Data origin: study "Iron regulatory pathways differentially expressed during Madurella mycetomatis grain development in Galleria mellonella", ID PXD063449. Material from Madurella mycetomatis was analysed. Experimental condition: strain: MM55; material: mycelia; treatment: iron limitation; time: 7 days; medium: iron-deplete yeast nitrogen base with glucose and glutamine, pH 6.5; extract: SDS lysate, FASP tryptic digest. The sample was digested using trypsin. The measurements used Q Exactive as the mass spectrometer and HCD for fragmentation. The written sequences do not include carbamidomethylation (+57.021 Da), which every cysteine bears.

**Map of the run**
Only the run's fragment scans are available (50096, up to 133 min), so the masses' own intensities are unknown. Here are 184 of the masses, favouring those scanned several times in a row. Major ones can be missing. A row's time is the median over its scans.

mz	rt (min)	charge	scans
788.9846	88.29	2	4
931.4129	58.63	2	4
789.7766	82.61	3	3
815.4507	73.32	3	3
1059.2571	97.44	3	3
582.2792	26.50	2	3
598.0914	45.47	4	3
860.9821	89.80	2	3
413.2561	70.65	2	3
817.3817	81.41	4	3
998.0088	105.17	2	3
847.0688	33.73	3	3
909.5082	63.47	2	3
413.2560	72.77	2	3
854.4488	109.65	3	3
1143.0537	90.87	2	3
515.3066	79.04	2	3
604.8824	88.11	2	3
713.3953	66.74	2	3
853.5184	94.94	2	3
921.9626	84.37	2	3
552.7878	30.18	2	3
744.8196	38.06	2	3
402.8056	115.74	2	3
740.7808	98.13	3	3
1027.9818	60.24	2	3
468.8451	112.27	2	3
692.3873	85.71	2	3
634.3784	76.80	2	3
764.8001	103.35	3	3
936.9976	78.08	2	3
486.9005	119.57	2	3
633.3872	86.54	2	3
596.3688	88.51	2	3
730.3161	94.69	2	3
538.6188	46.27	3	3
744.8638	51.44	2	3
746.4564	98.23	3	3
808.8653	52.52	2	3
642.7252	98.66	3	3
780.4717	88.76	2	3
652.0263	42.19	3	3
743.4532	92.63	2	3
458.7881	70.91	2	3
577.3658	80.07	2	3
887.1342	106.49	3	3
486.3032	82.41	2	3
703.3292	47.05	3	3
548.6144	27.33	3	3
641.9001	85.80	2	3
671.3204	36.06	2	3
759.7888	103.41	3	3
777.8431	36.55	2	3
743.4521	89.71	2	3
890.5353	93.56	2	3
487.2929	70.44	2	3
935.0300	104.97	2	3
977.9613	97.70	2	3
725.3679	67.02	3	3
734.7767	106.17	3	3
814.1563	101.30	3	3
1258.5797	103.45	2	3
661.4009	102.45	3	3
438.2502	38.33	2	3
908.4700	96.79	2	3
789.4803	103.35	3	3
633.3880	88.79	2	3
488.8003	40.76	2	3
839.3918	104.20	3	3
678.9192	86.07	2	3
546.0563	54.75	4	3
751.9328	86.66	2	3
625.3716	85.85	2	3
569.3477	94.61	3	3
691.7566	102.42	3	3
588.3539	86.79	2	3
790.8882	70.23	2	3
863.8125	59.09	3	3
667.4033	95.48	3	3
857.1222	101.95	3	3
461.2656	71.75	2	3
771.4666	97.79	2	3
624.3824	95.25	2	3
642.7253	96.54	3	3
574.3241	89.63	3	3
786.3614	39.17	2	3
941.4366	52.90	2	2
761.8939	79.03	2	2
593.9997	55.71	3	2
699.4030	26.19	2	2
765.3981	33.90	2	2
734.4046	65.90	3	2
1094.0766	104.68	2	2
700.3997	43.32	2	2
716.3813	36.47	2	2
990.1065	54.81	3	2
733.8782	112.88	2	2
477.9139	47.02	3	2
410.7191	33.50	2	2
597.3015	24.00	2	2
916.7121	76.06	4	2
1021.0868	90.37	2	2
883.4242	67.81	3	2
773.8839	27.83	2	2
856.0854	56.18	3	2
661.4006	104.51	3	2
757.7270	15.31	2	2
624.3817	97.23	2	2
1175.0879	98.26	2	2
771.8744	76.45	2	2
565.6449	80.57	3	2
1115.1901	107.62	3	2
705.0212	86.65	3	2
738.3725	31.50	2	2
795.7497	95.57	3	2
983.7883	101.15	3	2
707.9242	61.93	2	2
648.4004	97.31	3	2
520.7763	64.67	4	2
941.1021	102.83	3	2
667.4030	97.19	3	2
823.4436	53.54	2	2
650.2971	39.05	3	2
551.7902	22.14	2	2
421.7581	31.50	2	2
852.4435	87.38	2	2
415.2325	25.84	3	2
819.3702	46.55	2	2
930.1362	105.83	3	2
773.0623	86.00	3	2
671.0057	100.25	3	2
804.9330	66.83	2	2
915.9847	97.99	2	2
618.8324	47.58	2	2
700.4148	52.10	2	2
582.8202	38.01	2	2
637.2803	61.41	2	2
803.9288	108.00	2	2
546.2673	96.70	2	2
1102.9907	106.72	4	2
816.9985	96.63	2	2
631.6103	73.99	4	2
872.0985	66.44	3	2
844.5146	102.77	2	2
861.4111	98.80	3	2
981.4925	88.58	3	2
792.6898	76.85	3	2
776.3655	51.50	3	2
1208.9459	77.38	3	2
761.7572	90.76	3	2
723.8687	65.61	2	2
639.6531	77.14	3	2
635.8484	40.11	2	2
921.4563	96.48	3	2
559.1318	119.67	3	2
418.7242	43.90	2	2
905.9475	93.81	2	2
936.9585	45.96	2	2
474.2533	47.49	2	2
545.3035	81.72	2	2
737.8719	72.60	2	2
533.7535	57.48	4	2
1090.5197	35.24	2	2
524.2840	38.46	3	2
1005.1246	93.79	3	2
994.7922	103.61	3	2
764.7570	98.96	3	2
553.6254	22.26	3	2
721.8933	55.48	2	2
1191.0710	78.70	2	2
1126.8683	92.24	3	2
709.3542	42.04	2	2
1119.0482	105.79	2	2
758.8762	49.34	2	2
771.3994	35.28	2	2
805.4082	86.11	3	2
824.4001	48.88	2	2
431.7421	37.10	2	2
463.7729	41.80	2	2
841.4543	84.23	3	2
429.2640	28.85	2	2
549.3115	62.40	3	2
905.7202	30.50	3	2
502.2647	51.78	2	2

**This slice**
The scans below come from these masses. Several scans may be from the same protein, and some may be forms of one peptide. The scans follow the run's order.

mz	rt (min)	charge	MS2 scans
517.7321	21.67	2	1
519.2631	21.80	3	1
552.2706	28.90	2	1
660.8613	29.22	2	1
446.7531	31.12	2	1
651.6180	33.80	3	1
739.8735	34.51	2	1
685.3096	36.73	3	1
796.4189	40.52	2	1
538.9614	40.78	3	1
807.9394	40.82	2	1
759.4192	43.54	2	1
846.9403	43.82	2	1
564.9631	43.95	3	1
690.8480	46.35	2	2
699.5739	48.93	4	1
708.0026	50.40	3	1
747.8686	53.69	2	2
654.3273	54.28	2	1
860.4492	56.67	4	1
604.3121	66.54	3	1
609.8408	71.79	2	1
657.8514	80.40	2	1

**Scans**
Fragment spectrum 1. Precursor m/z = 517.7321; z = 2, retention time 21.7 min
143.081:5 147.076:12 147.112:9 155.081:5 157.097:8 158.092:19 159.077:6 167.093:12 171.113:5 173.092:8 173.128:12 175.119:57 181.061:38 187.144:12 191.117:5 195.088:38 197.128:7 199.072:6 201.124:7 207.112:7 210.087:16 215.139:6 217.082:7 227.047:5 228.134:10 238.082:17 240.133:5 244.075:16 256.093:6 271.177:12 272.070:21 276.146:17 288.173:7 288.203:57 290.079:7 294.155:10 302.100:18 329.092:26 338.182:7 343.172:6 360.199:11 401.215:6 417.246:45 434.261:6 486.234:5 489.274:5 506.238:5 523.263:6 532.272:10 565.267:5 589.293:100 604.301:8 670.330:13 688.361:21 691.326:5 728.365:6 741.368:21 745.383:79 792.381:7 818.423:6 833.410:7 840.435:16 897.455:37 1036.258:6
Matches:
#1 ECGVGDEIR - confident
Protein: Mannose-1-phosphate guanyltransferase (MMYC01_200479, A0A175WJ71)
Ions assigned:
143.081 5 unknown
147.076 12 unknown
147.112 9 unknown
155.081 5 unknown
157.097 8 internal GV
158.092 19 y1-NH3
159.077 6 unknown
167.093 12 unknown
171.113 5 unknown
173.092 8 unknown
173.128 12 unknown
175.119 57 y1
181.061 38 unknown
187.144 12 unknown
191.117 5 unknown
195.088 38 unknown
197.128 7 unknown
199.072 6 unknown
201.124 7 unknown
207.112 7 unknown
210.087 16 unknown
215.139 6 unknown
217.082 7 unknown
227.047 5 unknown
228.134 10 unknown
238.082 17 unknown
240.133 5 unknown
244.075 16 unknown
256.093 6 unknown
271.177 12 y2-NH3
272.070 21 b2-H2O
276.146 17 unknown
288.173 7 unknown
288.203 57 y2
290.079 7 b2
294.155 10 unknown
302.100 18 internal GDE
329.092 26 b3-H2O
338.182 7 unknown
343.172 6 unknown
360.199 11 unknown
401.215 6 unknown
417.246 45 y3
434.261 6 unknown
486.234 5 unknown
489.274 5 unknown
506.238 5 unknown
523.263 6 unknown
532.272 10 y4
565.267 5 unknown
589.293 100 y5
604.301 8 unknown
670.330 13 unknown
688.361 21 y6
691.326 5 unknown
728.365 6 unknown
741.368 21 unknown
745.383 79 y7
792.381 7 unknown
818.423 6 unknown
833.410 7 unknown
840.435 16 unknown
897.455 37 unknown
1036.258 6 unknown

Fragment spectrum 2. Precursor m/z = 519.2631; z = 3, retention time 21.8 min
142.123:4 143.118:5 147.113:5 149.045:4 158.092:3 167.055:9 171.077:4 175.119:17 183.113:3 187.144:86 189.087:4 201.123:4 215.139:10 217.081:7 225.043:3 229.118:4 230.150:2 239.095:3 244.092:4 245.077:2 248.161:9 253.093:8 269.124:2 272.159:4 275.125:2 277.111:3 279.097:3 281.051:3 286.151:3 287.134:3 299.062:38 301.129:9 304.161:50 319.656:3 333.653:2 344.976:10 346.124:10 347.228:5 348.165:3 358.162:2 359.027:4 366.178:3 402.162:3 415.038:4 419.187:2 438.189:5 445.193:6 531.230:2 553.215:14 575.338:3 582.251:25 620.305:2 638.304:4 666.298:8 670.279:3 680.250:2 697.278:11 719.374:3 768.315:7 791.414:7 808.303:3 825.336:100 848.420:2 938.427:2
Matches:
#1 YHHDLVSEEVVTK - probable
Protein: Eukaryotic translation initiation factor 5 (MMYC01_203137, A0A175W7M9)
Ions assigned:
142.123 4 unknown
143.118 5 unknown
147.113 5 y1
149.045 4 unknown
158.092 3 unknown
167.055 9 unknown
171.077 4 unknown
175.119 17 unknown
183.113 3 unknown
187.144 86 unknown
189.087 4 unknown
201.123 4 unknown
215.139 10 y4-NH3^2
217.081 7 unknown
225.043 3 unknown
229.118 4 unknown
230.150 2 y2-H2O
239.095 3 unknown
244.092 4 unknown
245.077 2 unknown
248.161 9 y2
253.093 8 unknown
269.124 2 unknown
272.159 4 unknown
275.125 2 unknown
277.111 3 b4^2
279.097 3 unknown
281.051 3 unknown
286.151 3 unknown
287.134 3 unknown
299.062 38 unknown
301.129 9 b2
304.161 50 unknown
319.656 3 unknown
333.653 2 b5^2
344.976 10 unknown
346.124 10 unknown
347.228 5 y3
348.165 3 unknown
358.162 2 unknown
359.027 4 unknown
366.178 3 unknown
402.162 3 unknown
415.038 4 unknown
419.187 2 unknown
438.189 5 b3
445.193 6 unknown
531.230 2 unknown
553.215 14 b4
575.338 3 y5
582.251 25 unknown
620.305 2 unknown
638.304 4 a5
666.298 8 b5
670.279 3 unknown
680.250 2 unknown
697.278 11 unknown
719.374 3 unknown
768.315 7 unknown
791.414 7 y7
808.303 3 unknown
825.336 100 unknown
848.420 2 unknown
938.427 2 unknown

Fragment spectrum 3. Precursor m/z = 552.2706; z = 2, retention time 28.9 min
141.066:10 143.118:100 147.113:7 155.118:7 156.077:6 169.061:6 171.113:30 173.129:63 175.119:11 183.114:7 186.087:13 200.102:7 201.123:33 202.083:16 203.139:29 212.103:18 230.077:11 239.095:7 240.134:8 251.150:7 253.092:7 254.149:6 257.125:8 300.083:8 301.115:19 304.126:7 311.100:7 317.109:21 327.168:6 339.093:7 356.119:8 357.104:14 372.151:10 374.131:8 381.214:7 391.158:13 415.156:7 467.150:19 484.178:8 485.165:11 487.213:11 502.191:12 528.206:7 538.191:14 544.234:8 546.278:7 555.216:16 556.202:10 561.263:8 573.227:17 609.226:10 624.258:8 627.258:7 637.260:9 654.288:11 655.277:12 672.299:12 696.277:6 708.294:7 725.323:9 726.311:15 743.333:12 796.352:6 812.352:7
Matches: unassigned

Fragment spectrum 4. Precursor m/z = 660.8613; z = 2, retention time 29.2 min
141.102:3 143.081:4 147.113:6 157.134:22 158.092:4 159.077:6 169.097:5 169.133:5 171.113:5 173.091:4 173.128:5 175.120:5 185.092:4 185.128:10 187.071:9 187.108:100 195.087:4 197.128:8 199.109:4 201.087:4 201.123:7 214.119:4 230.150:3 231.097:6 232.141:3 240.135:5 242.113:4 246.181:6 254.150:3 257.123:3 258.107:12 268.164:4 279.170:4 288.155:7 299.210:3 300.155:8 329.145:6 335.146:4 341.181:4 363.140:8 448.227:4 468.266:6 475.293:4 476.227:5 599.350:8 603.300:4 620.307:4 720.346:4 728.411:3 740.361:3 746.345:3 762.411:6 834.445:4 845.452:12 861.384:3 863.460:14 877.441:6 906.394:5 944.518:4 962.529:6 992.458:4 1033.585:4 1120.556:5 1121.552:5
Matches:
#1 KTIAGGAYTVATPA - confident
Protein: 60S ribosomal protein L43 (MMYC01_200265, A0A175WHB4)
Ions assigned:
141.102 3 unknown
143.081 4 unknown
147.113 6 unknown
157.134 22 unknown
158.092 4 unknown
159.077 6 unknown
169.097 5 y2-H2O
169.133 5 unknown
171.113 5 unknown
173.091 4 unknown
173.128 5 unknown
175.120 5 unknown
185.092 4 unknown
185.128 10 unknown
187.071 9 unknown
187.108 100 y2
195.087 4 unknown
197.128 8 unknown
199.109 4 unknown
201.087 4 unknown
201.123 7 unknown
214.119 4 unknown
230.150 3 b2
231.097 6 unknown
232.141 3 unknown
240.135 5 unknown
242.113 4 unknown
246.181 6 unknown
254.150 3 unknown
257.123 3 internal AGGA
258.107 12 unknown
268.164 4 unknown
279.170 4 unknown
288.155 7 y3
299.210 3 unknown
300.155 8 unknown
329.145 6 unknown
335.146 4 unknown
341.181 4 y4-H2O
363.140 8 unknown
448.227 4 unknown
468.266 6 unknown
475.293 4 unknown
476.227 5 unknown
599.350 8 b7
603.300 4 unknown
620.307 4 unknown
720.346 4 unknown
728.411 3 unknown
740.361 3 unknown
746.345 3 unknown
762.411 6 b8
834.445 4 unknown
845.452 12 b9-H2O
861.384 3 unknown
863.460 14 b9
877.441 6 unknown
906.394 5 unknown
944.518 4 b10-H2O
962.529 6 b10
992.458 4 unknown
1033.585 4 unknown
1120.556 5 unknown
1121.552 5 unknown

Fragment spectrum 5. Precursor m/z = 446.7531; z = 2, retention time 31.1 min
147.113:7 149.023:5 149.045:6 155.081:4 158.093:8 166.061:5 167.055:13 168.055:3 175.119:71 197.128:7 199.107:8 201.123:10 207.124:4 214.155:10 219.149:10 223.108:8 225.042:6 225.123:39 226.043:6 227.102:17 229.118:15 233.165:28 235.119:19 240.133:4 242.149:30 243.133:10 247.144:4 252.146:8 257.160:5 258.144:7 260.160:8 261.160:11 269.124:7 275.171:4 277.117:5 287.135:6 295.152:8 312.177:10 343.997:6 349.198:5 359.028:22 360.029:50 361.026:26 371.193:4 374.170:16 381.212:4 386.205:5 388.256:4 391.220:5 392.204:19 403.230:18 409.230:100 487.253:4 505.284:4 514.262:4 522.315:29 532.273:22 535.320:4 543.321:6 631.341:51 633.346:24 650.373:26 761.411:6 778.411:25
Matches:
#1 [Acetyl]-SLQIPHR - confident
Protein: Mannose-1-phosphate guanyltransferase (MMYC01_200479, A0A175WJ71)
Ions assigned:
147.113 7 unknown
149.023 5 unknown
149.045 6 unknown
155.081 4 unknown
158.093 8 y1-NH3
166.061 5 unknown
167.055 13 unknown
168.055 3 unknown
175.119 71 y1
197.128 7 unknown
199.107 8 unknown
201.123 10 unknown
207.124 4 unknown
214.155 10 unknown
219.149 10 unknown
223.108 8 unknown
225.042 6 unknown
225.123 39 b2-H2O
226.043 6 unknown
227.102 17 unknown
229.118 15 unknown
233.165 28 unknown
235.119 19 unknown
240.133 4 unknown
242.149 30 unknown
243.133 10 b2
247.144 4 unknown
252.146 8 unknown
257.160 5 unknown
258.144 7 unknown
260.160 8 unknown
261.160 11 unknown
269.124 7 unknown
275.171 4 unknown
277.117 5 unknown
287.135 6 unknown
295.152 8 y2-NH3
312.177 10 y2
343.997 6 unknown
349.198 5 unknown
359.028 22 unknown
360.029 50 unknown
361.026 26 unknown
371.193 4 b3
374.170 16 unknown
381.212 4 unknown
386.205 5 unknown
388.256 4 unknown
391.220 5 y3-H2O
392.204 19 y3-NH3
403.230 18 unknown
409.230 100 y3
487.253 4 unknown
505.284 4 y4-NH3
514.262 4 unknown
522.315 29 y4
532.273 22 unknown
535.320 4 unknown
543.321 6 unknown
631.341 51 unknown
633.346 24 y5-NH3
650.373 26 y5
761.411 6 unknown
778.411 25 unknown

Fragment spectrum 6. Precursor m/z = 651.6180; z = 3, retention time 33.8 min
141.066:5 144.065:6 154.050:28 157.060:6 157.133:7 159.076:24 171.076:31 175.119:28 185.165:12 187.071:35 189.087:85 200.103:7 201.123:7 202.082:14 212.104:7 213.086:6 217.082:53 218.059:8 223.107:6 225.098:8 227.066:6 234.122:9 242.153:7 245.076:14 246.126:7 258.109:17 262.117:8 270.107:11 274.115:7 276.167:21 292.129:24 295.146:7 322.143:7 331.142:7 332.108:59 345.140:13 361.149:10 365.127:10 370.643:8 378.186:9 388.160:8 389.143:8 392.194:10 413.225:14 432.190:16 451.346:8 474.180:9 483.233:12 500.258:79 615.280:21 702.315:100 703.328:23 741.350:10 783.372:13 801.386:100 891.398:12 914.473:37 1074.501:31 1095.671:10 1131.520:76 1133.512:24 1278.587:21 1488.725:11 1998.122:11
Matches:
#1 SEDAASNFGCIVSDSHTR - confident
Protein: Mannose-1-phosphate guanyltransferase (MMYC01_200479, A0A175WJ71)
Ions assigned:
141.066 5 internal AS-H2O
144.065 6 unknown
154.050 28 unknown
157.060 6 unknown
157.133 7 unknown
159.076 24 internal AS
171.076 31 unknown
175.119 28 y1
185.165 12 unknown
187.071 35 internal DA
189.087 85 a2
200.103 7 unknown
201.123 7 unknown
202.082 14 internal SN
212.104 7 unknown
213.086 6 unknown
217.082 53 b2
218.059 8 internal GC
223.107 6 unknown
225.098 8 internal SH
227.066 6 internal ED-H2O
234.122 9 internal NF-CO
242.153 7 unknown
245.076 14 internal ED
246.126 7 unknown
258.109 17 internal DAA
262.117 8 internal NF
270.107 11 unknown
274.115 7 unknown
276.167 21 y2
292.129 24 unknown
295.146 7 unknown
322.143 7 unknown
331.142 7 internal GCI
332.108 59 b3
345.140 13 internal DAAS
361.149 10 unknown
365.127 10 internal FGC
370.643 8 unknown
378.186 9 unknown
388.160 8 unknown
389.143 8 unknown
392.194 10 y7-H2O^2
413.225 14 y3
432.190 16 unknown
451.346 8 unknown
474.180 9 b5
483.233 12 y4-NH3
500.258 79 y4
615.280 21 y5
702.315 100 y6
703.328 23 unknown
741.350 10 unknown
783.372 13 y7-H2O
801.386 100 y7
891.398 12 unknown
914.473 37 y8
1074.501 31 y9
1095.671 10 unknown
1131.520 76 y10
1133.512 24 unknown
1278.587 21 y11
1488.725 11 unknown
1998.122 11 unknown

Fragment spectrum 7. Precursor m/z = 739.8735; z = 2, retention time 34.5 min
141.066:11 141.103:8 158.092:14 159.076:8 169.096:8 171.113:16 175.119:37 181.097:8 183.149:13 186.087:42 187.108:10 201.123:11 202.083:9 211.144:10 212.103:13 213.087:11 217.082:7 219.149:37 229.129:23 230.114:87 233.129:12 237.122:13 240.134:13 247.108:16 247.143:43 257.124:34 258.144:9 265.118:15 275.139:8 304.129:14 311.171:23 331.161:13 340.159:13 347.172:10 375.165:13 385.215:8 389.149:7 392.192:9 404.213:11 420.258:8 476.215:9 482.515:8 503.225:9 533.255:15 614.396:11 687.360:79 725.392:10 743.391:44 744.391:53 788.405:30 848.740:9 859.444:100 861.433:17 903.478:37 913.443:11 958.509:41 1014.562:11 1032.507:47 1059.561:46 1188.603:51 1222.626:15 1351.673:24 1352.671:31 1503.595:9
Matches:
#1 AGGAYTVATPAAAAMR - confident
Protein: 60S ribosomal protein L43 (MMYC01_200265, A0A175WHB4)
Ions assigned:
141.066 11 unknown
141.103 8 unknown
158.092 14 a3
159.076 8 unknown
169.096 8 unknown
171.113 16 unknown
175.119 37 y1
181.097 8 unknown
183.149 13 unknown
186.087 42 b3
187.108 10 unknown
201.123 11 unknown
202.083 9 unknown
211.144 10 unknown
212.103 13 unknown
213.087 11 unknown
217.082 7 unknown
219.149 37 unknown
229.129 23 a4
230.114 87 unknown
233.129 12 unknown
237.122 13 unknown
240.134 13 internal PAA
247.108 16 unknown
247.143 43 unknown
257.124 34 b4
258.144 9 unknown
265.118 15 unknown
275.139 8 unknown
304.129 14 unknown
311.171 23 internal PAAA
331.161 13 unknown
340.159 13 unknown
347.172 10 unknown
375.165 13 unknown
385.215 8 unknown
389.149 7 unknown
392.192 9 unknown
404.213 11 unknown
420.258 8 unknown
476.215 9 unknown
482.515 8 unknown
503.225 9 b6-H2O
533.255 15 unknown
614.396 11 unknown
687.360 79 y7
725.392 10 unknown
743.391 44 unknown
744.391 53 unknown
788.405 30 y8
848.740 9 unknown
859.444 100 y9
861.433 17 unknown
903.478 37 unknown
913.443 11 unknown
958.509 41 y10
1014.562 11 unknown
1032.507 47 unknown
1059.561 46 y11
1188.603 51 unknown
1222.626 15 y12
1351.673 24 unknown
1352.671 31 unknown
1503.595 9 unknown

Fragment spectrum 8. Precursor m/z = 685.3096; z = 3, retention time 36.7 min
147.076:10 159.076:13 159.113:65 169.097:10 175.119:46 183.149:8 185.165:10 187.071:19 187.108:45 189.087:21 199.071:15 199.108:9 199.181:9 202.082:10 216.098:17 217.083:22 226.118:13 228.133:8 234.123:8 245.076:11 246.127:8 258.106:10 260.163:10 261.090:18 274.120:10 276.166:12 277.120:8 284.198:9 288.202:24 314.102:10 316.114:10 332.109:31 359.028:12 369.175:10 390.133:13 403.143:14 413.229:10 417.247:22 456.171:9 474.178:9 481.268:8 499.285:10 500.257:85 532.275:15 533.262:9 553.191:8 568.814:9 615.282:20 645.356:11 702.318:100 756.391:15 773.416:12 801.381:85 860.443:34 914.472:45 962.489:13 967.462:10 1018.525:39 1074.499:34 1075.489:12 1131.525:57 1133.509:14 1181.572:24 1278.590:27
Matches:
#1 VSEDAASNFGCIVSDSHTR isolated at M+2 - confident
Protein: Mannose-1-phosphate guanyltransferase (MMYC01_200479, A0A175WJ71)
Ions assigned:
147.076 10 unknown
159.076 13 internal AS
159.113 65 a2
169.097 10 b2-H2O
175.119 46 y1
183.149 8 unknown
185.165 10 unknown
187.071 19 internal DA
187.108 45 b2
189.087 21 internal SE-CO
199.071 15 internal SE-H2O
199.108 9 unknown
199.181 9 unknown
202.082 10 internal SN
216.098 17 unknown
217.083 22 internal SE
226.118 13 unknown
228.133 8 unknown
234.123 8 unknown
245.076 11 internal ED
246.127 8 internal CI-CO
258.106 10 unknown
260.163 10 unknown
261.090 18 unknown
274.120 10 internal CI
276.166 12 y2
277.120 8 unknown
284.198 9 unknown
288.202 24 unknown
314.102 10 unknown
316.114 10 internal EDA
332.109 31 internal SED
359.028 12 unknown
369.175 10 unknown
390.133 13 unknown
403.143 14 internal SEDA
413.229 10 y3
417.247 22 unknown
456.171 9 unknown
474.178 9 unknown
481.268 8 unknown
499.285 10 unknown
500.257 85 y4
532.275 15 unknown
533.262 9 unknown
553.191 8 unknown
568.814 9 unknown
615.282 20 y5
645.356 11 unknown
702.318 100 y6
756.391 15 unknown
773.416 12 unknown
801.381 85 y7
860.443 34 unknown
914.472 45 y8
962.489 13 unknown
967.462 10 unknown
1018.525 39 unknown
1074.499 34 y9
1075.489 12 unknown
1131.525 57 y10
1133.509 14 unknown
1181.572 24 unknown
1278.590 27 y11

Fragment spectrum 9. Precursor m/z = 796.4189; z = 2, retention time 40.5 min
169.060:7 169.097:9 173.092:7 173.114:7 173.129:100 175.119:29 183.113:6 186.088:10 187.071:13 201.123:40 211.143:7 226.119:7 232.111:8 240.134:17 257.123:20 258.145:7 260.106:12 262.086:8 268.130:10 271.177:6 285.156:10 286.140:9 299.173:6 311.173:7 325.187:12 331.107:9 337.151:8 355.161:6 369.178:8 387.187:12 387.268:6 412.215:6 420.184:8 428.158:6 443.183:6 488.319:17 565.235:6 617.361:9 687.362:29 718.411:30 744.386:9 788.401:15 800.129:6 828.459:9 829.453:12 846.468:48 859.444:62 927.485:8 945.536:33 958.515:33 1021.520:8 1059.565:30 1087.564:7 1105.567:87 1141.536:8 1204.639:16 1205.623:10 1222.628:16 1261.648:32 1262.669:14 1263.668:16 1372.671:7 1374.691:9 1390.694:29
Against scan 7, the neutral mass is about 113.09 Da heavier. Recurring here: that scan's y1, y7, y9, y10, y11 and y12. Shifted by that mass: that scan's b3 to 299.173 (b4 here).
Matches:
#1 IAGGAYTVATPAAAAMR - confident
Protein: 60S ribosomal protein L43 (MMYC01_200265, A0A175WHB4)
Ions assigned:
169.060 7 unknown
169.097 9 unknown
173.092 7 unknown
173.114 7 unknown
173.129 100 unknown
175.119 29 y1
183.113 6 unknown
186.088 10 internal AGG
187.071 13 unknown
201.123 40 unknown
211.143 7 unknown
226.119 7 unknown
232.111 8 unknown
240.134 17 internal PAA
257.123 20 internal AGGA
258.145 7 unknown
260.106 12 unknown
262.086 8 unknown
268.130 10 unknown
271.177 6 a4
285.156 10 internal AAAA
286.140 9 unknown
299.173 6 b4
311.173 7 internal PAAA
325.187 12 unknown
331.107 9 unknown
337.151 8 unknown
355.161 6 unknown
369.178 8 unknown
387.187 12 unknown
387.268 6 unknown
412.215 6 unknown
420.184 8 unknown
428.158 6 unknown
443.183 6 unknown
488.319 17 unknown
565.235 6 unknown
617.361 9 unknown
687.362 29 y7
718.411 30 unknown
744.386 9 unknown
788.401 15 unknown
800.129 6 unknown
828.459 9 unknown
829.453 12 unknown
846.468 48 unknown
859.444 62 y9
927.485 8 unknown
945.536 33 unknown
958.515 33 y10
1021.520 8 unknown
1059.565 30 y11
1087.564 7 unknown
1105.567 87 unknown
1141.536 8 unknown
1204.639 16 unknown
1205.623 10 unknown
1222.628 16 y12
1261.648 32 unknown
1262.669 14 unknown
1263.668 16 unknown
1372.671 7 unknown
1374.691 9 unknown
1390.694 29 y15-NH3

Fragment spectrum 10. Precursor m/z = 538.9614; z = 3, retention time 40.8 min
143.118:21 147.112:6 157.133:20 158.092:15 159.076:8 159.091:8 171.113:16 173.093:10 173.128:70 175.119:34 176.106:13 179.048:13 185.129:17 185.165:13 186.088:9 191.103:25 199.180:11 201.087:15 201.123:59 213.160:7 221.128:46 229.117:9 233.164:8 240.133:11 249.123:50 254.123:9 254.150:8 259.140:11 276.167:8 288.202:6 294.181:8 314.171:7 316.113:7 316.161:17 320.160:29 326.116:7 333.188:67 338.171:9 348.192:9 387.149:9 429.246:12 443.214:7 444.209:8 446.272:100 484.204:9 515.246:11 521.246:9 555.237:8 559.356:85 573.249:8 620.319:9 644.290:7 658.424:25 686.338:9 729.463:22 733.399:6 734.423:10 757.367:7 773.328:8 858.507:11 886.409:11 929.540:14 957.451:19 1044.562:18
Matches:
#1 LAEEKDAEAVILGTR - confident
Protein: Mannose-1-phosphate guanyltransferase (MMYC01_200479, A0A175WJ71)
Ions assigned:
143.118 21 internal AV-CO
147.112 6 unknown
157.133 20 a2
158.092 15 y1-NH3
159.076 8 internal GT
159.091 8 unknown
171.113 16 internal AV
173.093 10 internal AE-CO
173.128 70 unknown
175.119 34 y1
176.106 13 unknown
179.048 13 unknown
185.129 17 b2
185.165 13 internal VI-CO
186.088 9 unknown
191.103 25 unknown
199.180 11 unknown
201.087 15 internal AE
201.123 59 unknown
213.160 7 internal VI
221.128 46 unknown
229.117 9 unknown
233.164 8 unknown
240.133 11 unknown
249.123 50 unknown
254.123 9 unknown
254.150 8 unknown
259.140 11 y2-NH3
276.167 8 y2
288.202 6 unknown
294.181 8 unknown
314.171 7 b3
316.113 7 internal DAE
316.161 17 y3-NH3
320.160 29 unknown
326.116 7 unknown
333.188 67 y3
338.171 9 unknown
348.192 9 unknown
387.149 9 internal DAEA
429.246 12 y4-NH3
443.214 7 b4
444.209 8 internal EKDA
446.272 100 y4
484.204 9 unknown
515.246 11 unknown
521.246 9 unknown
555.237 8 unknown
559.356 85 y5
573.249 8 unknown
620.319 9 unknown
644.290 7 unknown
658.424 25 y6
686.338 9 b6
729.463 22 y7
733.399 6 unknown
734.423 10 unknown
757.367 7 b7
773.328 8 unknown
858.507 11 y8
886.409 11 b8
929.540 14 y9
957.451 19 b9
1044.562 18 y10

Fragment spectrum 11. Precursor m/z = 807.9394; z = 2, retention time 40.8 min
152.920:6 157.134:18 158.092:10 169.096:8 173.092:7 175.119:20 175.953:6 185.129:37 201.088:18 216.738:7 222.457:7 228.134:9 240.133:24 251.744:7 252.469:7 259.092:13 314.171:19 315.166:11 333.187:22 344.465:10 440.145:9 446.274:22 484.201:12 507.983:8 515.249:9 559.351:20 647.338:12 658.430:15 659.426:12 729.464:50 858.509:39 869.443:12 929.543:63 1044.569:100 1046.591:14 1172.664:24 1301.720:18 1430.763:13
The same neutral mass as scan 10, in a different charge state and at about the same time. The peaks in common include scan 10's y1, y3, y4, y6, y7, y8, y9 and y10.
Matches:
#1 LAEEKDAEAVILGTR - confident
Protein: Mannose-1-phosphate guanyltransferase (MMYC01_200479, A0A175WJ71)
Ions assigned:
152.920 6 unknown
157.134 18 a2
158.092 10 y1-NH3
169.096 8 unknown
173.092 7 internal AE-CO
175.119 20 y1
175.953 6 unknown
185.129 37 b2
201.088 18 internal AE
216.738 7 unknown
222.457 7 unknown
228.134 9 unknown
240.133 24 unknown
251.744 7 unknown
252.469 7 unknown
259.092 13 internal EE
314.171 19 b3
315.166 11 internal KDA
333.187 22 y3
344.465 10 unknown
440.145 9 unknown
446.274 22 y4
484.201 12 unknown
507.983 8 unknown
515.249 9 unknown
559.351 20 unknown
647.338 12 unknown
658.430 15 y6
659.426 12 unknown
729.464 50 y7
858.509 39 y8
869.443 12 unknown
929.543 63 y9
1044.569 100 y10
1046.591 14 unknown
1172.664 24 y11
1301.720 18 y12
1430.763 13 y13

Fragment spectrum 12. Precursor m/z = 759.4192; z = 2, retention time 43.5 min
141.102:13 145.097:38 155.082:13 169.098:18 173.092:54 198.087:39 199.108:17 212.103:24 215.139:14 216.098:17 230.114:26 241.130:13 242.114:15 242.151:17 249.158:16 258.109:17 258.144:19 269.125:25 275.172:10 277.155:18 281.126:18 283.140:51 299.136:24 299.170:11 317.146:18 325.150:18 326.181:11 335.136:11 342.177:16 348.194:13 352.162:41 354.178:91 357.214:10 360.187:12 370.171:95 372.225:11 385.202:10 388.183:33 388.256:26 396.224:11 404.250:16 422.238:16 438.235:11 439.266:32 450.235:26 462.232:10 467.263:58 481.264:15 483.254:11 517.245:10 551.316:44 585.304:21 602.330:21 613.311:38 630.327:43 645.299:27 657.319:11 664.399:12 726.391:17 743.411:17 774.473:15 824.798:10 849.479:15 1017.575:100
Matches:
#1 TAGSAIPANALYLQK - confident
Protein: Mannose-1-phosphate guanyltransferase (MMYC01_200479, A0A175WJ71)
Ions assigned:
141.102 13 unknown
145.097 38 a2
155.082 13 b2-H2O
169.098 18 unknown
173.092 54 b2
198.087 39 internal AGS-H2O
199.108 17 unknown
212.103 24 b3-H2O
215.139 14 unknown
216.098 17 internal AGS
230.114 26 b3
241.130 13 unknown
242.114 15 unknown
242.151 17 unknown
249.158 16 unknown
258.109 17 unknown
258.144 19 y2-NH3
269.125 25 unknown
275.172 10 y2
277.155 18 unknown
281.126 18 unknown
283.140 51 internal PAN
299.136 24 b4-H2O
299.170 11 internal NAL
317.146 18 b4
325.150 18 unknown
326.181 11 unknown
335.136 11 unknown
342.177 16 unknown
348.194 13 internal ALY
352.162 41 unknown
354.178 91 internal PANA
357.214 10 unknown
360.187 12 a5
370.171 95 b5-H2O
372.225 11 unknown
385.202 10 unknown
388.183 33 b5
388.256 26 y3
396.224 11 internal IPAN
404.250 16 unknown
422.238 16 unknown
438.235 11 unknown
439.266 32 unknown
450.235 26 unknown
462.232 10 internal NALY
467.263 58 internal PANAL
481.264 15 unknown
483.254 11 b6-H2O
517.245 10 unknown
551.316 44 y4
585.304 21 unknown
602.330 21 unknown
613.311 38 unknown
630.327 43 internal PANALY
645.299 27 unknown
657.319 11 unknown
664.399 12 y5
726.391 17 unknown
743.411 17 unknown
774.473 15 unknown
824.798 10 unknown
849.479 15 y7
1017.575 100 y9

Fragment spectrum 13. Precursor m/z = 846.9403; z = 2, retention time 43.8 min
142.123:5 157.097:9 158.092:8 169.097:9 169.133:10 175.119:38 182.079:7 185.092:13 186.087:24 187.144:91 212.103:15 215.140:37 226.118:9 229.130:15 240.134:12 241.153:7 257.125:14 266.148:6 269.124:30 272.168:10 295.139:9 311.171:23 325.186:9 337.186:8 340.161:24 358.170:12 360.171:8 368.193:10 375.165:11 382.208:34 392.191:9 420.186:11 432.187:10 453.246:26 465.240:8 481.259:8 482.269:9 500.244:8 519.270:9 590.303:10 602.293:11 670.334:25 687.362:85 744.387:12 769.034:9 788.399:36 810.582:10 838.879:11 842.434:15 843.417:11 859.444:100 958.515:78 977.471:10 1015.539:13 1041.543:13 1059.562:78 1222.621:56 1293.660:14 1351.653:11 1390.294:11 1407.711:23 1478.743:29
Compared with scan 9, this peptide measures about 101.04 Da heavier. Recurring here: that scan's y1, y7, y9, y10, y11 and y12.
Matches:
#1 TIAGGAYTVATPAAAAMR - confident
Protein: 60S ribosomal protein L43 (MMYC01_200265, A0A175WHB4)
Ions assigned:
142.123 5 unknown
157.097 9 unknown
158.092 8 y1-NH3
169.097 9 internal PA
169.133 10 unknown
175.119 38 y1
182.079 7 unknown
185.092 13 unknown
186.087 24 internal AGG
187.144 91 a2
212.103 15 unknown
215.140 37 b2
226.118 9 unknown
229.130 15 unknown
240.134 12 internal PAA
241.153 7 unknown
257.125 14 internal AGGA
266.148 6 unknown
269.124 30 unknown
272.168 10 unknown
295.139 9 unknown
311.171 23 internal PAAA
325.186 9 b4-H2O
337.186 8 unknown
340.161 24 unknown
358.170 12 unknown
360.171 8 y3-NH3
368.193 10 unknown
375.165 11 unknown
382.208 34 b5-H2O
392.191 9 unknown
420.186 11 unknown
432.187 10 unknown
453.246 26 b6-H2O
465.240 8 unknown
481.259 8 unknown
482.269 9 unknown
500.244 8 unknown
519.270 9 y5
590.303 10 y6
602.293 11 unknown
670.334 25 y7-NH3
687.362 85 y7
744.387 12 unknown
769.034 9 unknown
788.399 36 y8
810.582 10 unknown
838.879 11 unknown
842.434 15 unknown
843.417 11 unknown
859.444 100 y9
958.515 78 y10
977.471 10 unknown
1015.539 13 unknown
1041.543 13 y11-H2O
1059.562 78 y11
1222.621 56 y12
1293.660 14 y13
1351.653 11 unknown
1390.294 11 unknown
1407.711 23 y15
1478.743 29 y16

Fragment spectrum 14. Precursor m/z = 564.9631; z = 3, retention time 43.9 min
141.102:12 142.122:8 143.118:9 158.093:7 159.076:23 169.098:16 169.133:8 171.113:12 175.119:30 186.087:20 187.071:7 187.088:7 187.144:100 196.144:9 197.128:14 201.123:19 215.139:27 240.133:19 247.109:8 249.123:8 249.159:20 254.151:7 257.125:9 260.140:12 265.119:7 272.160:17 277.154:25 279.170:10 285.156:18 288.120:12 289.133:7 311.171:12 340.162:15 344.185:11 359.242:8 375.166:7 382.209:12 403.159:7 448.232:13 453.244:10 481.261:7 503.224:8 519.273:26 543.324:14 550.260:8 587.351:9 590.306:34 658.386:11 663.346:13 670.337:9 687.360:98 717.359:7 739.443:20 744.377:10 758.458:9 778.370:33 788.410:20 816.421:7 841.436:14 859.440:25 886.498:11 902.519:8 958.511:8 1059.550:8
The same neutral mass as scan 13, in a different charge state and at about the same time. Shared peaks include scan 13's y1, y5, y6, y7, y8, y9, y10 and y11.
Matches:
#1 TIAGGAYTVATPAAAAMR - confident
Protein: 60S ribosomal protein L43 (MMYC01_200265, A0A175WHB4)
Ions assigned:
141.102 12 internal PA-CO
142.122 8 unknown
143.118 9 internal VA-CO
158.093 7 y1-NH3
159.076 23 unknown
169.098 16 internal PA
169.133 8 unknown
171.113 12 internal VA
175.119 30 y1
186.087 20 internal AGG
187.071 7 unknown
187.088 7 unknown
187.144 100 a2
196.144 9 unknown
197.128 14 b2-H2O
201.123 19 internal TV
215.139 27 b2
240.133 19 internal PAA
247.109 8 internal YT-H2O
249.123 8 unknown
249.159 20 unknown
254.151 7 internal TVA-H2O
257.125 9 internal AGGA
260.140 12 y5^2
265.119 7 internal YT
272.160 17 internal TVA
277.154 25 unknown
279.170 10 unknown
285.156 18 internal AAAA
288.120 12 unknown
289.133 7 y2-NH3
311.171 12 internal PAAA
340.162 15 unknown
344.185 11 y7^2
359.242 8 unknown
375.166 7 unknown
382.209 12 b5-H2O
403.159 7 unknown
448.232 13 y4
453.244 10 b6-H2O
481.261 7 unknown
503.224 8 unknown
519.273 26 y5
543.324 14 unknown
550.260 8 unknown
587.351 9 unknown
590.306 34 y6
658.386 11 unknown
663.346 13 unknown
670.337 9 y7-NH3
687.360 98 y7
717.359 7 b8-H2O
739.443 20 unknown
744.377 10 unknown
758.458 9 unknown
778.370 33 unknown
788.410 20 y8
816.421 7 b9-H2O
841.436 14 y9-H2O
859.440 25 y9
886.498 11 unknown
902.519 8 unknown
958.511 8 y10
1059.550 8 y11

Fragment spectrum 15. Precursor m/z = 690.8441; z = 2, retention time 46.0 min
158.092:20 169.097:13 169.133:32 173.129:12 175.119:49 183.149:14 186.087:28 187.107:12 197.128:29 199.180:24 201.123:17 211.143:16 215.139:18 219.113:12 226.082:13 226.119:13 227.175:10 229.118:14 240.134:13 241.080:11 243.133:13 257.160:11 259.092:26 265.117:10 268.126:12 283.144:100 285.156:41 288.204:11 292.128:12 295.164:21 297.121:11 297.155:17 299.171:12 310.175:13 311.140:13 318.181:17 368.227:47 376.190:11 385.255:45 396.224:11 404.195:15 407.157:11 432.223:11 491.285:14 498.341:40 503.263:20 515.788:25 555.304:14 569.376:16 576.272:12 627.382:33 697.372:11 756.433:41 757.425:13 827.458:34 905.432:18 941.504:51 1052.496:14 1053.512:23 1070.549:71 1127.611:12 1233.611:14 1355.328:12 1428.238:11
Matches:
#1 FYENAEELPLR - confident
Protein: NADH dehydrogenase [ubiquinone] 1 alpha subcomplex subunit (MMYC01_206739, A0A175VX19)
Ions assigned:
158.092 20 y1-NH3
169.097 13 unknown
169.133 32 unknown
173.129 12 unknown
175.119 49 y1
183.149 14 internal LP-CO
186.087 28 internal NA
187.107 12 unknown
197.128 29 unknown
199.180 24 unknown
201.123 17 unknown
211.143 16 internal LP
215.139 18 internal EL-CO
219.113 12 unknown
226.082 13 unknown
226.119 13 unknown
227.175 10 unknown
229.118 14 unknown
240.134 13 unknown
241.080 11 internal EE-H2O
243.133 13 internal EL
257.160 11 unknown
259.092 26 internal EE
265.117 10 unknown
268.126 12 unknown
283.144 100 a2
285.156 41 unknown
288.204 11 y2
292.128 12 unknown
295.164 21 unknown
297.121 11 unknown
297.155 17 unknown
299.171 12 unknown
310.175 13 unknown
311.140 13 b2
318.181 17 unknown
368.227 47 y3-NH3
376.190 11 unknown
385.255 45 y3
396.224 11 unknown
404.195 15 unknown
407.157 11 internal YEN
432.223 11 unknown
491.285 14 unknown
498.341 40 y4
503.263 20 unknown
515.788 25 unknown
555.304 14 unknown
569.376 16 unknown
576.272 12 unknown
627.382 33 y5
697.372 11 unknown
756.433 41 y6
757.425 13 unknown
827.458 34 y7
905.432 18 unknown
941.504 51 y8
1052.496 14 unknown
1053.512 23 y9-NH3
1070.549 71 y9
1127.611 12 unknown
1233.611 14 y10
1355.328 12 unknown
1428.238 11 unknown

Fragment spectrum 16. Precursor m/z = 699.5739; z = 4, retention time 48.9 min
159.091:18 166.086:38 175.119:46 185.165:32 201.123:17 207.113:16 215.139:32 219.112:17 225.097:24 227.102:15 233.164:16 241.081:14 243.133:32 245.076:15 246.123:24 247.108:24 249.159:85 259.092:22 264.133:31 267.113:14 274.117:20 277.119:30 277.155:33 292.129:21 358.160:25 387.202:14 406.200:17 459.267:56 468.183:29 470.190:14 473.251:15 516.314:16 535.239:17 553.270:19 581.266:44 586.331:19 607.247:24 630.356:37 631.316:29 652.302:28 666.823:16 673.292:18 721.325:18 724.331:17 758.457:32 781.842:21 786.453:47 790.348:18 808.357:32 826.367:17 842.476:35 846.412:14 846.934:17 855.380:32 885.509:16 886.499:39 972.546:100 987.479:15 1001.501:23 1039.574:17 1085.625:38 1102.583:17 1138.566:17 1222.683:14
Matches:
#1 SHENLASSFIFDDDDESQKNEVIR - confident
Protein: Mannose-1-phosphate guanyltransferase (MMYC01_200479, A0A175WJ71)
Ions assigned:
159.091 18 unknown
166.086 38 unknown
175.119 46 y1
185.165 32 unknown
201.123 17 unknown
207.113 16 unknown
215.139 32 unknown
219.112 17 unknown
225.097 24 b2
227.102 15 unknown
233.164 16 unknown
241.081 14 unknown
243.133 32 unknown
245.076 15 unknown
246.123 24 unknown
247.108 24 unknown
249.159 85 unknown
259.092 22 unknown
264.133 31 unknown
267.113 14 unknown
274.117 20 unknown
277.119 30 unknown
277.155 33 unknown
292.129 21 unknown
358.160 25 unknown
387.202 14 unknown
406.200 17 unknown
459.267 56 unknown
468.183 29 b4
470.190 14 unknown
473.251 15 unknown
516.314 16 y4
535.239 17 unknown
553.270 19 a5
581.266 44 b5
586.331 19 unknown
607.247 24 unknown
630.356 37 y5
631.316 29 unknown
652.302 28 b6
666.823 16 y11^2
673.292 18 unknown
721.325 18 b7-H2O
724.331 17 y12^2
758.457 32 y6
781.842 21 y13^2
786.453 47 unknown
790.348 18 unknown
808.357 32 b8-H2O
826.367 17 b8
842.476 35 unknown
846.412 14 unknown
846.934 17 unknown
855.380 32 y14^2
885.509 16 unknown
886.499 39 y7
972.546 100 unknown
987.479 15 unknown
1001.501 23 unknown
1039.574 17 unknown
1085.625 38 unknown
1102.583 17 y9
1138.566 17 unknown
1222.683 14 unknown

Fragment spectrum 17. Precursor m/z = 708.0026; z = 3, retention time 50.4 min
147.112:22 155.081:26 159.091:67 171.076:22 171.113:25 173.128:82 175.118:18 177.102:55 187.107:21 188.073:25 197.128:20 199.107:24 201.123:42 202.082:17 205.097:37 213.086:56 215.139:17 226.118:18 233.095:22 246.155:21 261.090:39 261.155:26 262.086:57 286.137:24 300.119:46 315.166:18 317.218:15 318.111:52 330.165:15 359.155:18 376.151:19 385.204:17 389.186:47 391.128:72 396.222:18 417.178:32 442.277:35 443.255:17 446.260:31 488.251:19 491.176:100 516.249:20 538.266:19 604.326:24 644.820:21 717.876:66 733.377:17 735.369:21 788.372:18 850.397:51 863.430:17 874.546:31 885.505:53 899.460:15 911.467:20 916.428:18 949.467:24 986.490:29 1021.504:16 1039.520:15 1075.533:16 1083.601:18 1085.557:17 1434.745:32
Matches:
#1 TVEVKDDEWAVDMSAEAVK - confident
Protein: Eukaryotic translation initiation factor 5 (MMYC01_203137, A0A175W7M9)
Ions assigned:
147.112 22 y1
155.081 26 unknown
159.091 67 imm(W)
171.076 22 unknown
171.113 25 unknown
173.128 82 a2
175.118 18 unknown
177.102 55 unknown
187.107 21 unknown
188.073 25 unknown
197.128 20 unknown
199.107 24 unknown
201.123 42 b2
202.082 17 unknown
205.097 37 unknown
213.086 56 unknown
215.139 17 unknown
226.118 18 unknown
233.095 22 unknown
246.155 21 unknown
261.090 39 unknown
261.155 26 unknown
262.086 57 unknown
286.137 24 internal AVD
300.119 46 unknown
315.166 18 unknown
317.218 15 y3
318.111 52 unknown
330.165 15 b3
359.155 18 internal KDD
376.151 19 unknown
385.204 17 unknown
389.186 47 unknown
391.128 72 unknown
396.222 18 unknown
417.178 32 unknown
442.277 35 unknown
443.255 17 unknown
446.260 31 y4
488.251 19 unknown
491.176 100 unknown
516.249 20 unknown
538.266 19 unknown
604.326 24 y6
644.820 21 unknown
717.876 66 unknown
733.377 17 unknown
735.369 21 y7
788.372 18 unknown
850.397 51 y8
863.430 17 unknown
874.546 31 unknown
885.505 53 unknown
899.460 15 unknown
911.467 20 unknown
916.428 18 b8
949.467 24 y9
986.490 29 unknown
1021.504 16 unknown
1039.520 15 unknown
1075.533 16 unknown
1083.601 18 unknown
1085.557 17 unknown
1434.745 32 unknown
Likely interfering peptide: MEGVVPDYDVSGFPGLQQHREEVNK (4+, m/z 708.34): b2 = 261.090, y2 = 261.155, b3 = 318.111, b4 = 417.178, b5 = 516.249, y7 = 911.467, y8 = 1039.520, y12 = 1434.745

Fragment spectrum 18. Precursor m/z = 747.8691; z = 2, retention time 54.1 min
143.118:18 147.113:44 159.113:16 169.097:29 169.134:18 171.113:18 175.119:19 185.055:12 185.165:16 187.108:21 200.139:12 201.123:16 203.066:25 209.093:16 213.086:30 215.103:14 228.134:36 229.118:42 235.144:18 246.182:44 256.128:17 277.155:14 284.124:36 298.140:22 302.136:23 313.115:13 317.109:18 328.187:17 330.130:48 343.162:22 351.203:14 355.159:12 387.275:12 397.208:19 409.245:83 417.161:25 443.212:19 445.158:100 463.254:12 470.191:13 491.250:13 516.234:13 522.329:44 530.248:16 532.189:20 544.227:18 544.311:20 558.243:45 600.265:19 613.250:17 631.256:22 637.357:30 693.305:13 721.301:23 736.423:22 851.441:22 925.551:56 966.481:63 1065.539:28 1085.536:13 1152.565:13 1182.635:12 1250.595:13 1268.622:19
Matches:
#1 GGIDSVDDVDIYVK - confident
Protein: Eukaryotic translation initiation factor 5 (MMYC01_203137, A0A175W7M9)
Ions assigned:
143.118 18 unknown
147.113 44 y1
159.113 16 unknown
169.097 29 unknown
169.134 18 unknown
171.113 18 unknown
175.119 19 unknown
185.055 12 unknown
185.165 16 unknown
187.108 21 unknown
200.139 12 a3
201.123 16 unknown
203.066 25 unknown
209.093 16 unknown
213.086 30 unknown
215.103 14 unknown
228.134 36 b3
229.118 42 unknown
235.144 18 unknown
246.182 44 y2
256.128 17 unknown
277.155 14 unknown
284.124 36 internal DSV-H2O
298.140 22 unknown
302.136 23 internal DSV
313.115 13 unknown
317.109 18 unknown
328.187 17 internal VDI
330.130 48 internal VDD
343.162 22 b4
351.203 14 unknown
355.159 12 unknown
387.275 12 unknown
397.208 19 unknown
409.245 83 y3
417.161 25 internal DSVD
443.212 19 internal DVDI
445.158 100 internal DDVD
463.254 12 unknown
470.191 13 unknown
491.250 13 internal VDIY
516.234 13 unknown
522.329 44 y4
530.248 16 unknown
532.189 20 unknown
544.227 18 unknown
544.311 20 unknown
558.243 45 unknown
600.265 19 unknown
613.250 17 unknown
631.256 22 unknown
637.357 30 y5
693.305 13 unknown
721.301 23 unknown
736.423 22 y6
851.441 22 unknown
925.551 56 unknown
966.481 63 y8
1065.539 28 y9
1085.536 13 unknown
1152.565 13 unknown
1182.635 12 unknown
1250.595 13 y11-NH3
1268.622 19 unknown

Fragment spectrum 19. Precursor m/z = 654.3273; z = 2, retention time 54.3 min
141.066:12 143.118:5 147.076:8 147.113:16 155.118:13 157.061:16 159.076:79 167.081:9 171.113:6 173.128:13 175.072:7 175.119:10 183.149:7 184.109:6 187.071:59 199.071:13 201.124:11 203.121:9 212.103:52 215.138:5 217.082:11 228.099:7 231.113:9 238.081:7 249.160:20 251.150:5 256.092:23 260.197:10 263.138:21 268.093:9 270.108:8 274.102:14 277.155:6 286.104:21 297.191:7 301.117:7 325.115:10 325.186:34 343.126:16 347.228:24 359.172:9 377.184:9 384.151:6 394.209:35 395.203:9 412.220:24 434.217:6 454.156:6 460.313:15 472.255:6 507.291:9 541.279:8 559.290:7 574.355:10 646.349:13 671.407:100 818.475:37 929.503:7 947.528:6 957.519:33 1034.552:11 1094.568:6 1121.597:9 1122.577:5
Matches:
#1 DASSEFPNLSIK - confident
Protein: Mannose-1-phosphate guanyltransferase (MMYC01_200479, A0A175WJ71)
Ions assigned:
141.066 12 unknown
143.118 5 unknown
147.076 8 internal SS-CO
147.113 16 y1
155.118 13 unknown
157.061 16 internal SS-H2O
159.076 79 a2
167.081 9 unknown
171.113 6 unknown
173.128 13 internal LS-CO
175.072 7 internal SS
175.119 10 unknown
183.149 7 unknown
184.109 6 internal PN-CO
187.071 59 b2
199.071 13 internal SE-H2O
201.124 11 internal LS
203.121 9 unknown
212.103 52 internal PN
215.138 5 unknown
217.082 11 internal SE
228.099 7 unknown
231.113 9 unknown
238.081 7 unknown
249.160 20 unknown
251.150 5 unknown
256.092 23 b3-H2O
260.197 10 y2
263.138 21 unknown
268.093 9 unknown
270.108 8 unknown
274.102 14 b3
277.155 6 unknown
286.104 21 unknown
297.191 7 unknown
301.117 7 unknown
325.115 10 unknown
325.186 34 internal PNL
343.126 16 b4-H2O
347.228 24 y3
359.172 9 internal FPN
377.184 9 unknown
384.151 6 unknown
394.209 35 unknown
395.203 9 unknown
412.220 24 internal PNLS
434.217 6 unknown
454.156 6 unknown
460.313 15 y4
472.255 6 internal FPNL
507.291 9 unknown
541.279 8 unknown
559.290 7 unknown
574.355 10 y5
646.349 13 unknown
671.407 100 y6
818.475 37 y7
929.503 7 y8-H2O
947.528 6 y8
957.519 33 unknown
1034.552 11 y9
1094.568 6 unknown
1121.597 9 unknown
1122.577 5 unknown

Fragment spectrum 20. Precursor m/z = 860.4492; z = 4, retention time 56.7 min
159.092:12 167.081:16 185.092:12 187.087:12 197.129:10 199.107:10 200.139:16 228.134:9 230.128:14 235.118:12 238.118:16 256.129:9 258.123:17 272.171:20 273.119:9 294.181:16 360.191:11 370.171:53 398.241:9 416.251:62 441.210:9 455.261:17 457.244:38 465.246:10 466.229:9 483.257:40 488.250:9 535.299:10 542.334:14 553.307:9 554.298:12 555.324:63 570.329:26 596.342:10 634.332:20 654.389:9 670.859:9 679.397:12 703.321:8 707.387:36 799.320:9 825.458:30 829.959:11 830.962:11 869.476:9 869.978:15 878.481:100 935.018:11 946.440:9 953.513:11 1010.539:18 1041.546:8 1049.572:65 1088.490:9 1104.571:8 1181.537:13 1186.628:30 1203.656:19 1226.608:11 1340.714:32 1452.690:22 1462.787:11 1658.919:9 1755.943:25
Matches:
#1 AWQSGSSELAAPSANIIPPVYIHPTAQVHPTAK - probable
Protein: Mannose-1-phosphate guanyltransferase (MMYC01_200479, A0A175WJ71)
Ions assigned:
159.092 12 imm(W)
167.081 16 unknown
185.092 12 unknown
187.087 12 unknown
197.129 10 unknown
199.107 10 unknown
200.139 16 y2-H2O
228.134 9 unknown
230.128 14 a2
235.118 12 unknown
238.118 16 internal APS-H2O
256.129 9 internal APS
258.123 17 b2
272.171 20 unknown
273.119 9 internal QSG
294.181 16 internal PPV
360.191 11 internal PVY
370.171 53 internal PSAN
398.241 9 y4-H2O
416.251 62 y4
441.210 9 unknown
455.261 17 unknown
457.244 38 internal PPVY
465.246 10 unknown
466.229 9 unknown
483.257 40 internal PSANI
488.250 9 unknown
535.299 10 y5-H2O
542.334 14 unknown
553.307 9 y5
554.298 12 unknown
555.324 63 unknown
570.329 26 internal PPVYI
596.342 10 internal PSANII
634.332 20 internal PTAQVH
654.389 9 unknown
670.859 9 unknown
679.397 12 unknown
703.321 8 unknown
707.387 36 internal PPVYIH
799.320 9 unknown
825.458 30 unknown
829.959 11 y15^2
830.962 11 unknown
869.476 9 y25^3
869.978 15 y16-NH3^2
878.481 100 y16^2
935.018 11 y17^2
946.440 9 b9
953.513 11 unknown
1010.539 18 unknown
1041.546 8 unknown
1049.572 65 y10
1088.490 9 b11
1104.571 8 unknown
1181.537 13 unknown
1186.628 30 y11
1203.656 19 unknown
1226.608 11 unknown
1340.714 32 unknown
1452.690 22 unknown
1462.787 11 y13
1658.919 9 y15
1755.943 25 y16

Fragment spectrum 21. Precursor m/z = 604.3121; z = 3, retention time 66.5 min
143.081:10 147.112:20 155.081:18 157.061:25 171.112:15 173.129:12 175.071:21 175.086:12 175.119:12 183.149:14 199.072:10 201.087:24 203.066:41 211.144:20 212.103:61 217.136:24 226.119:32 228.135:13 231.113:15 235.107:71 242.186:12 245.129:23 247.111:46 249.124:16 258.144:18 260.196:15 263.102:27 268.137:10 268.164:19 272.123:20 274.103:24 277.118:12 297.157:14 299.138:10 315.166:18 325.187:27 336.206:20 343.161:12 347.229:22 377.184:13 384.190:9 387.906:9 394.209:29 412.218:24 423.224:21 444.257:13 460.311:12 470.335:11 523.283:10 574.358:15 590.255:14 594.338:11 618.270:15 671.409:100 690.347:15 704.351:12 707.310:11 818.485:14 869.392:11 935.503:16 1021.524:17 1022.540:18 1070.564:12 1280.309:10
Compared with scan 19, the neutral mass is about 503.27 Da heavier. Shared peaks include scan 19's y1, y2, y3, y4, y5, y6 and y7. Shifted by that mass: scan 19's b2 to 690.347 (b6 here).
Matches:
#1 DFIKDASSEFPNLSIK - confident
Protein: Mannose-1-phosphate guanyltransferase (MMYC01_200479, A0A175WJ71)
Ions assigned:
143.081 10 unknown
147.112 20 y1
155.081 18 unknown
157.061 25 unknown
171.112 15 unknown
173.129 12 unknown
175.071 21 unknown
175.086 12 unknown
175.119 12 unknown
183.149 14 unknown
199.072 10 unknown
201.087 24 unknown
203.066 41 unknown
211.144 20 unknown
212.103 61 unknown
217.136 24 unknown
226.119 32 unknown
228.135 13 unknown
231.113 15 unknown
235.107 71 a2
242.186 12 y2-H2O
245.129 23 unknown
247.111 46 unknown
249.124 16 unknown
258.144 18 unknown
260.196 15 y2
263.102 27 b2
268.137 10 unknown
268.164 19 unknown
272.123 20 unknown
274.103 24 internal DAS
277.118 12 unknown
297.157 14 unknown
299.138 10 unknown
315.166 18 internal KDA
325.187 27 internal PNL
336.206 20 y6^2
343.161 12 unknown
347.229 22 y3
377.184 13 unknown
384.190 9 unknown
387.906 9 unknown
394.209 29 unknown
412.218 24 internal PNLS
423.224 21 unknown
444.257 13 unknown
460.311 12 y4
470.335 11 unknown
523.283 10 unknown
574.358 15 y5
590.255 14 unknown
594.338 11 unknown
618.270 15 unknown
671.409 100 y6
690.347 15 b6
704.351 12 unknown
707.310 11 unknown
818.485 14 y7
869.392 11 unknown
935.503 16 unknown
1021.524 17 unknown
1022.540 18 unknown
1070.564 12 unknown
1280.309 10 unknown

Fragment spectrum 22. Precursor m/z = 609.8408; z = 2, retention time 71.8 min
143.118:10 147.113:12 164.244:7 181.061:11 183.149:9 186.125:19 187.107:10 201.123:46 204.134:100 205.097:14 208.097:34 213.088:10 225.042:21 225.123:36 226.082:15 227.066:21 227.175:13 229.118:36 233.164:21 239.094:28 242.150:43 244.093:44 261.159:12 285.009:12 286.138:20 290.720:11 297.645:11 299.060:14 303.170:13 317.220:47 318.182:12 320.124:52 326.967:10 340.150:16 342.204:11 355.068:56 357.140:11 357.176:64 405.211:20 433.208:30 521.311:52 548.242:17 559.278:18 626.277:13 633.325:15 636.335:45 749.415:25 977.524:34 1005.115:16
Matches:
#1 LQDLLDGFIGK - confident
Protein: Eukaryotic translation initiation factor 5 (MMYC01_203137, A0A175W7M9)
Ions assigned:
143.118 10 unknown
147.113 12 y1
164.244 7 unknown
181.061 11 unknown
183.149 9 unknown
186.125 19 y2-H2O
187.107 10 y2-NH3
201.123 46 internal DL-CO
204.134 100 y2
205.097 14 internal GF
208.097 34 unknown
213.088 10 unknown
225.042 21 unknown
225.123 36 b2-NH3
226.082 15 unknown
227.066 21 unknown
227.175 13 internal LL
229.118 36 internal DL
233.164 21 unknown
239.094 28 unknown
242.150 43 b2
244.093 44 internal QD
261.159 12 y5^2
285.009 12 unknown
286.138 20 internal LDG
290.720 11 unknown
297.645 11 unknown
299.060 14 unknown
303.170 13 unknown
317.220 47 y3
318.182 12 internal GFI
320.124 52 internal DGF
326.967 10 unknown
340.150 16 b3-NH3
342.204 11 internal DLL
355.068 56 unknown
357.140 11 unknown
357.176 64 b3
405.211 20 unknown
433.208 30 internal LDGF
521.311 52 y5
548.242 17 unknown
559.278 18 unknown
626.277 13 unknown
633.325 15 unknown
636.335 45 y6
749.415 25 y7
977.524 34 y9
1005.115 16 unknown

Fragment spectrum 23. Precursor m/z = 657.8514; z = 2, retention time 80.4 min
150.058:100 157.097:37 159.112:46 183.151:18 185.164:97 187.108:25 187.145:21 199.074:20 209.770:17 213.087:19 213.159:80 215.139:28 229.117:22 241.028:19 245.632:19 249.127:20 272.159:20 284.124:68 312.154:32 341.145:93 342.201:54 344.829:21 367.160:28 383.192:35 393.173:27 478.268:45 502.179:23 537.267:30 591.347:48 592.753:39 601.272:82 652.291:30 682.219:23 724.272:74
Matches: none found

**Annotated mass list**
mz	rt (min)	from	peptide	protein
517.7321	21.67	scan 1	ECGVGDEIR	Mannose-1-phosphate guanyltransferase (A0A175WJ71)
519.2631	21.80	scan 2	YHHDLVSEEVVTK	Eukaryotic translation initiation factor 5 (A0A175W7M9)
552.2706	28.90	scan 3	no label	-
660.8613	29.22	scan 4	KTIAGGAYTVATPA	60S ribosomal protein L43 (A0A175WHB4)
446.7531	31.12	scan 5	[Acetyl]-SLQIPHR	Mannose-1-phosphate guanyltransferase (A0A175WJ71)
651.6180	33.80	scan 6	SEDAASNFGCIVSDSHTR	Mannose-1-phosphate guanyltransferase (A0A175WJ71)
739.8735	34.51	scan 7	AGGAYTVATPAAAAMR	60S ribosomal protein L43 (A0A175WHB4)
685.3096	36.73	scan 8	VSEDAASNFGCIVSDSHTR isolated at M+2	Mannose-1-phosphate guanyltransferase (A0A175WJ71)
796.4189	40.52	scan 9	IAGGAYTVATPAAAAMR	60S ribosomal protein L43 (A0A175WHB4)
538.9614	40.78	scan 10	LAEEKDAEAVILGTR	Mannose-1-phosphate guanyltransferase (A0A175WJ71)
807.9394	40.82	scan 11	LAEEKDAEAVILGTR	Mannose-1-phosphate guanyltransferase (A0A175WJ71)
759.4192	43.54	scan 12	TAGSAIPANALYLQK	Mannose-1-phosphate guanyltransferase (A0A175WJ71)
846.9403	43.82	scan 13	TIAGGAYTVATPAAAAMR	60S ribosomal protein L43 (A0A175WHB4)
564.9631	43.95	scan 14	TIAGGAYTVATPAAAAMR	60S ribosomal protein L43 (A0A175WHB4)
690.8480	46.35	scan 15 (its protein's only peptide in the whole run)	FYENAEELPLR	NADH dehydrogenase [ubiquinone] 1 alpha subcomplex subunit (A0A175VX19) (rests on one peptide)
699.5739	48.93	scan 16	SHENLASSFIFDDDDESQKNEVIR	Mannose-1-phosphate guanyltransferase (A0A175WJ71)
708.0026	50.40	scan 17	TVEVKDDEWAVDMSAEAVK	Eukaryotic translation initiation factor 5 (A0A175W7M9)
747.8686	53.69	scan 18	GGIDSVDDVDIYVK	Eukaryotic translation initiation factor 5 (A0A175W7M9)
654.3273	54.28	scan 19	DASSEFPNLSIK	Mannose-1-phosphate guanyltransferase (A0A175WJ71)
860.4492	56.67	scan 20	AWQSGSSELAAPSANIIPPVYIHPTAQVHPTAK	Mannose-1-phosphate guanyltransferase (A0A175WJ71)
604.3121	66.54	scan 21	DFIKDASSEFPNLSIK	Mannose-1-phosphate guanyltransferase (A0A175WJ71)
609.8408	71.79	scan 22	LQDLLDGFIGK	Eukaryotic translation initiation factor 5 (A0A175W7M9)
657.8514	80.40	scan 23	no label	-

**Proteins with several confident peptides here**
- Scans 1, 5, 6, 8, 10, 11, 12, 16, 19, 20 and 21: 10 peptides of Mannose-1-phosphate guanyltransferase (MMYC01_200479, A0A175WJ71). These scans cover residues 2-8, 83-98, 146-179, 230-253, 282-329 and 412-420 of its 442 residues.
- Scans 2, 17, 18 and 22: 4 peptides of Eukaryotic translation initiation factor 5 (MMYC01_203137, A0A175W7M9). These scans cover residues 87-97, 214-232, 280-293 and 372-384 of its 425 residues.
- Scans 4, 7, 9, 13 and 14: 4 peptides of 60S ribosomal protein L43 (MMYC01_200265, A0A175WHB4). These scans cover residues 62-80 of its 92 residues.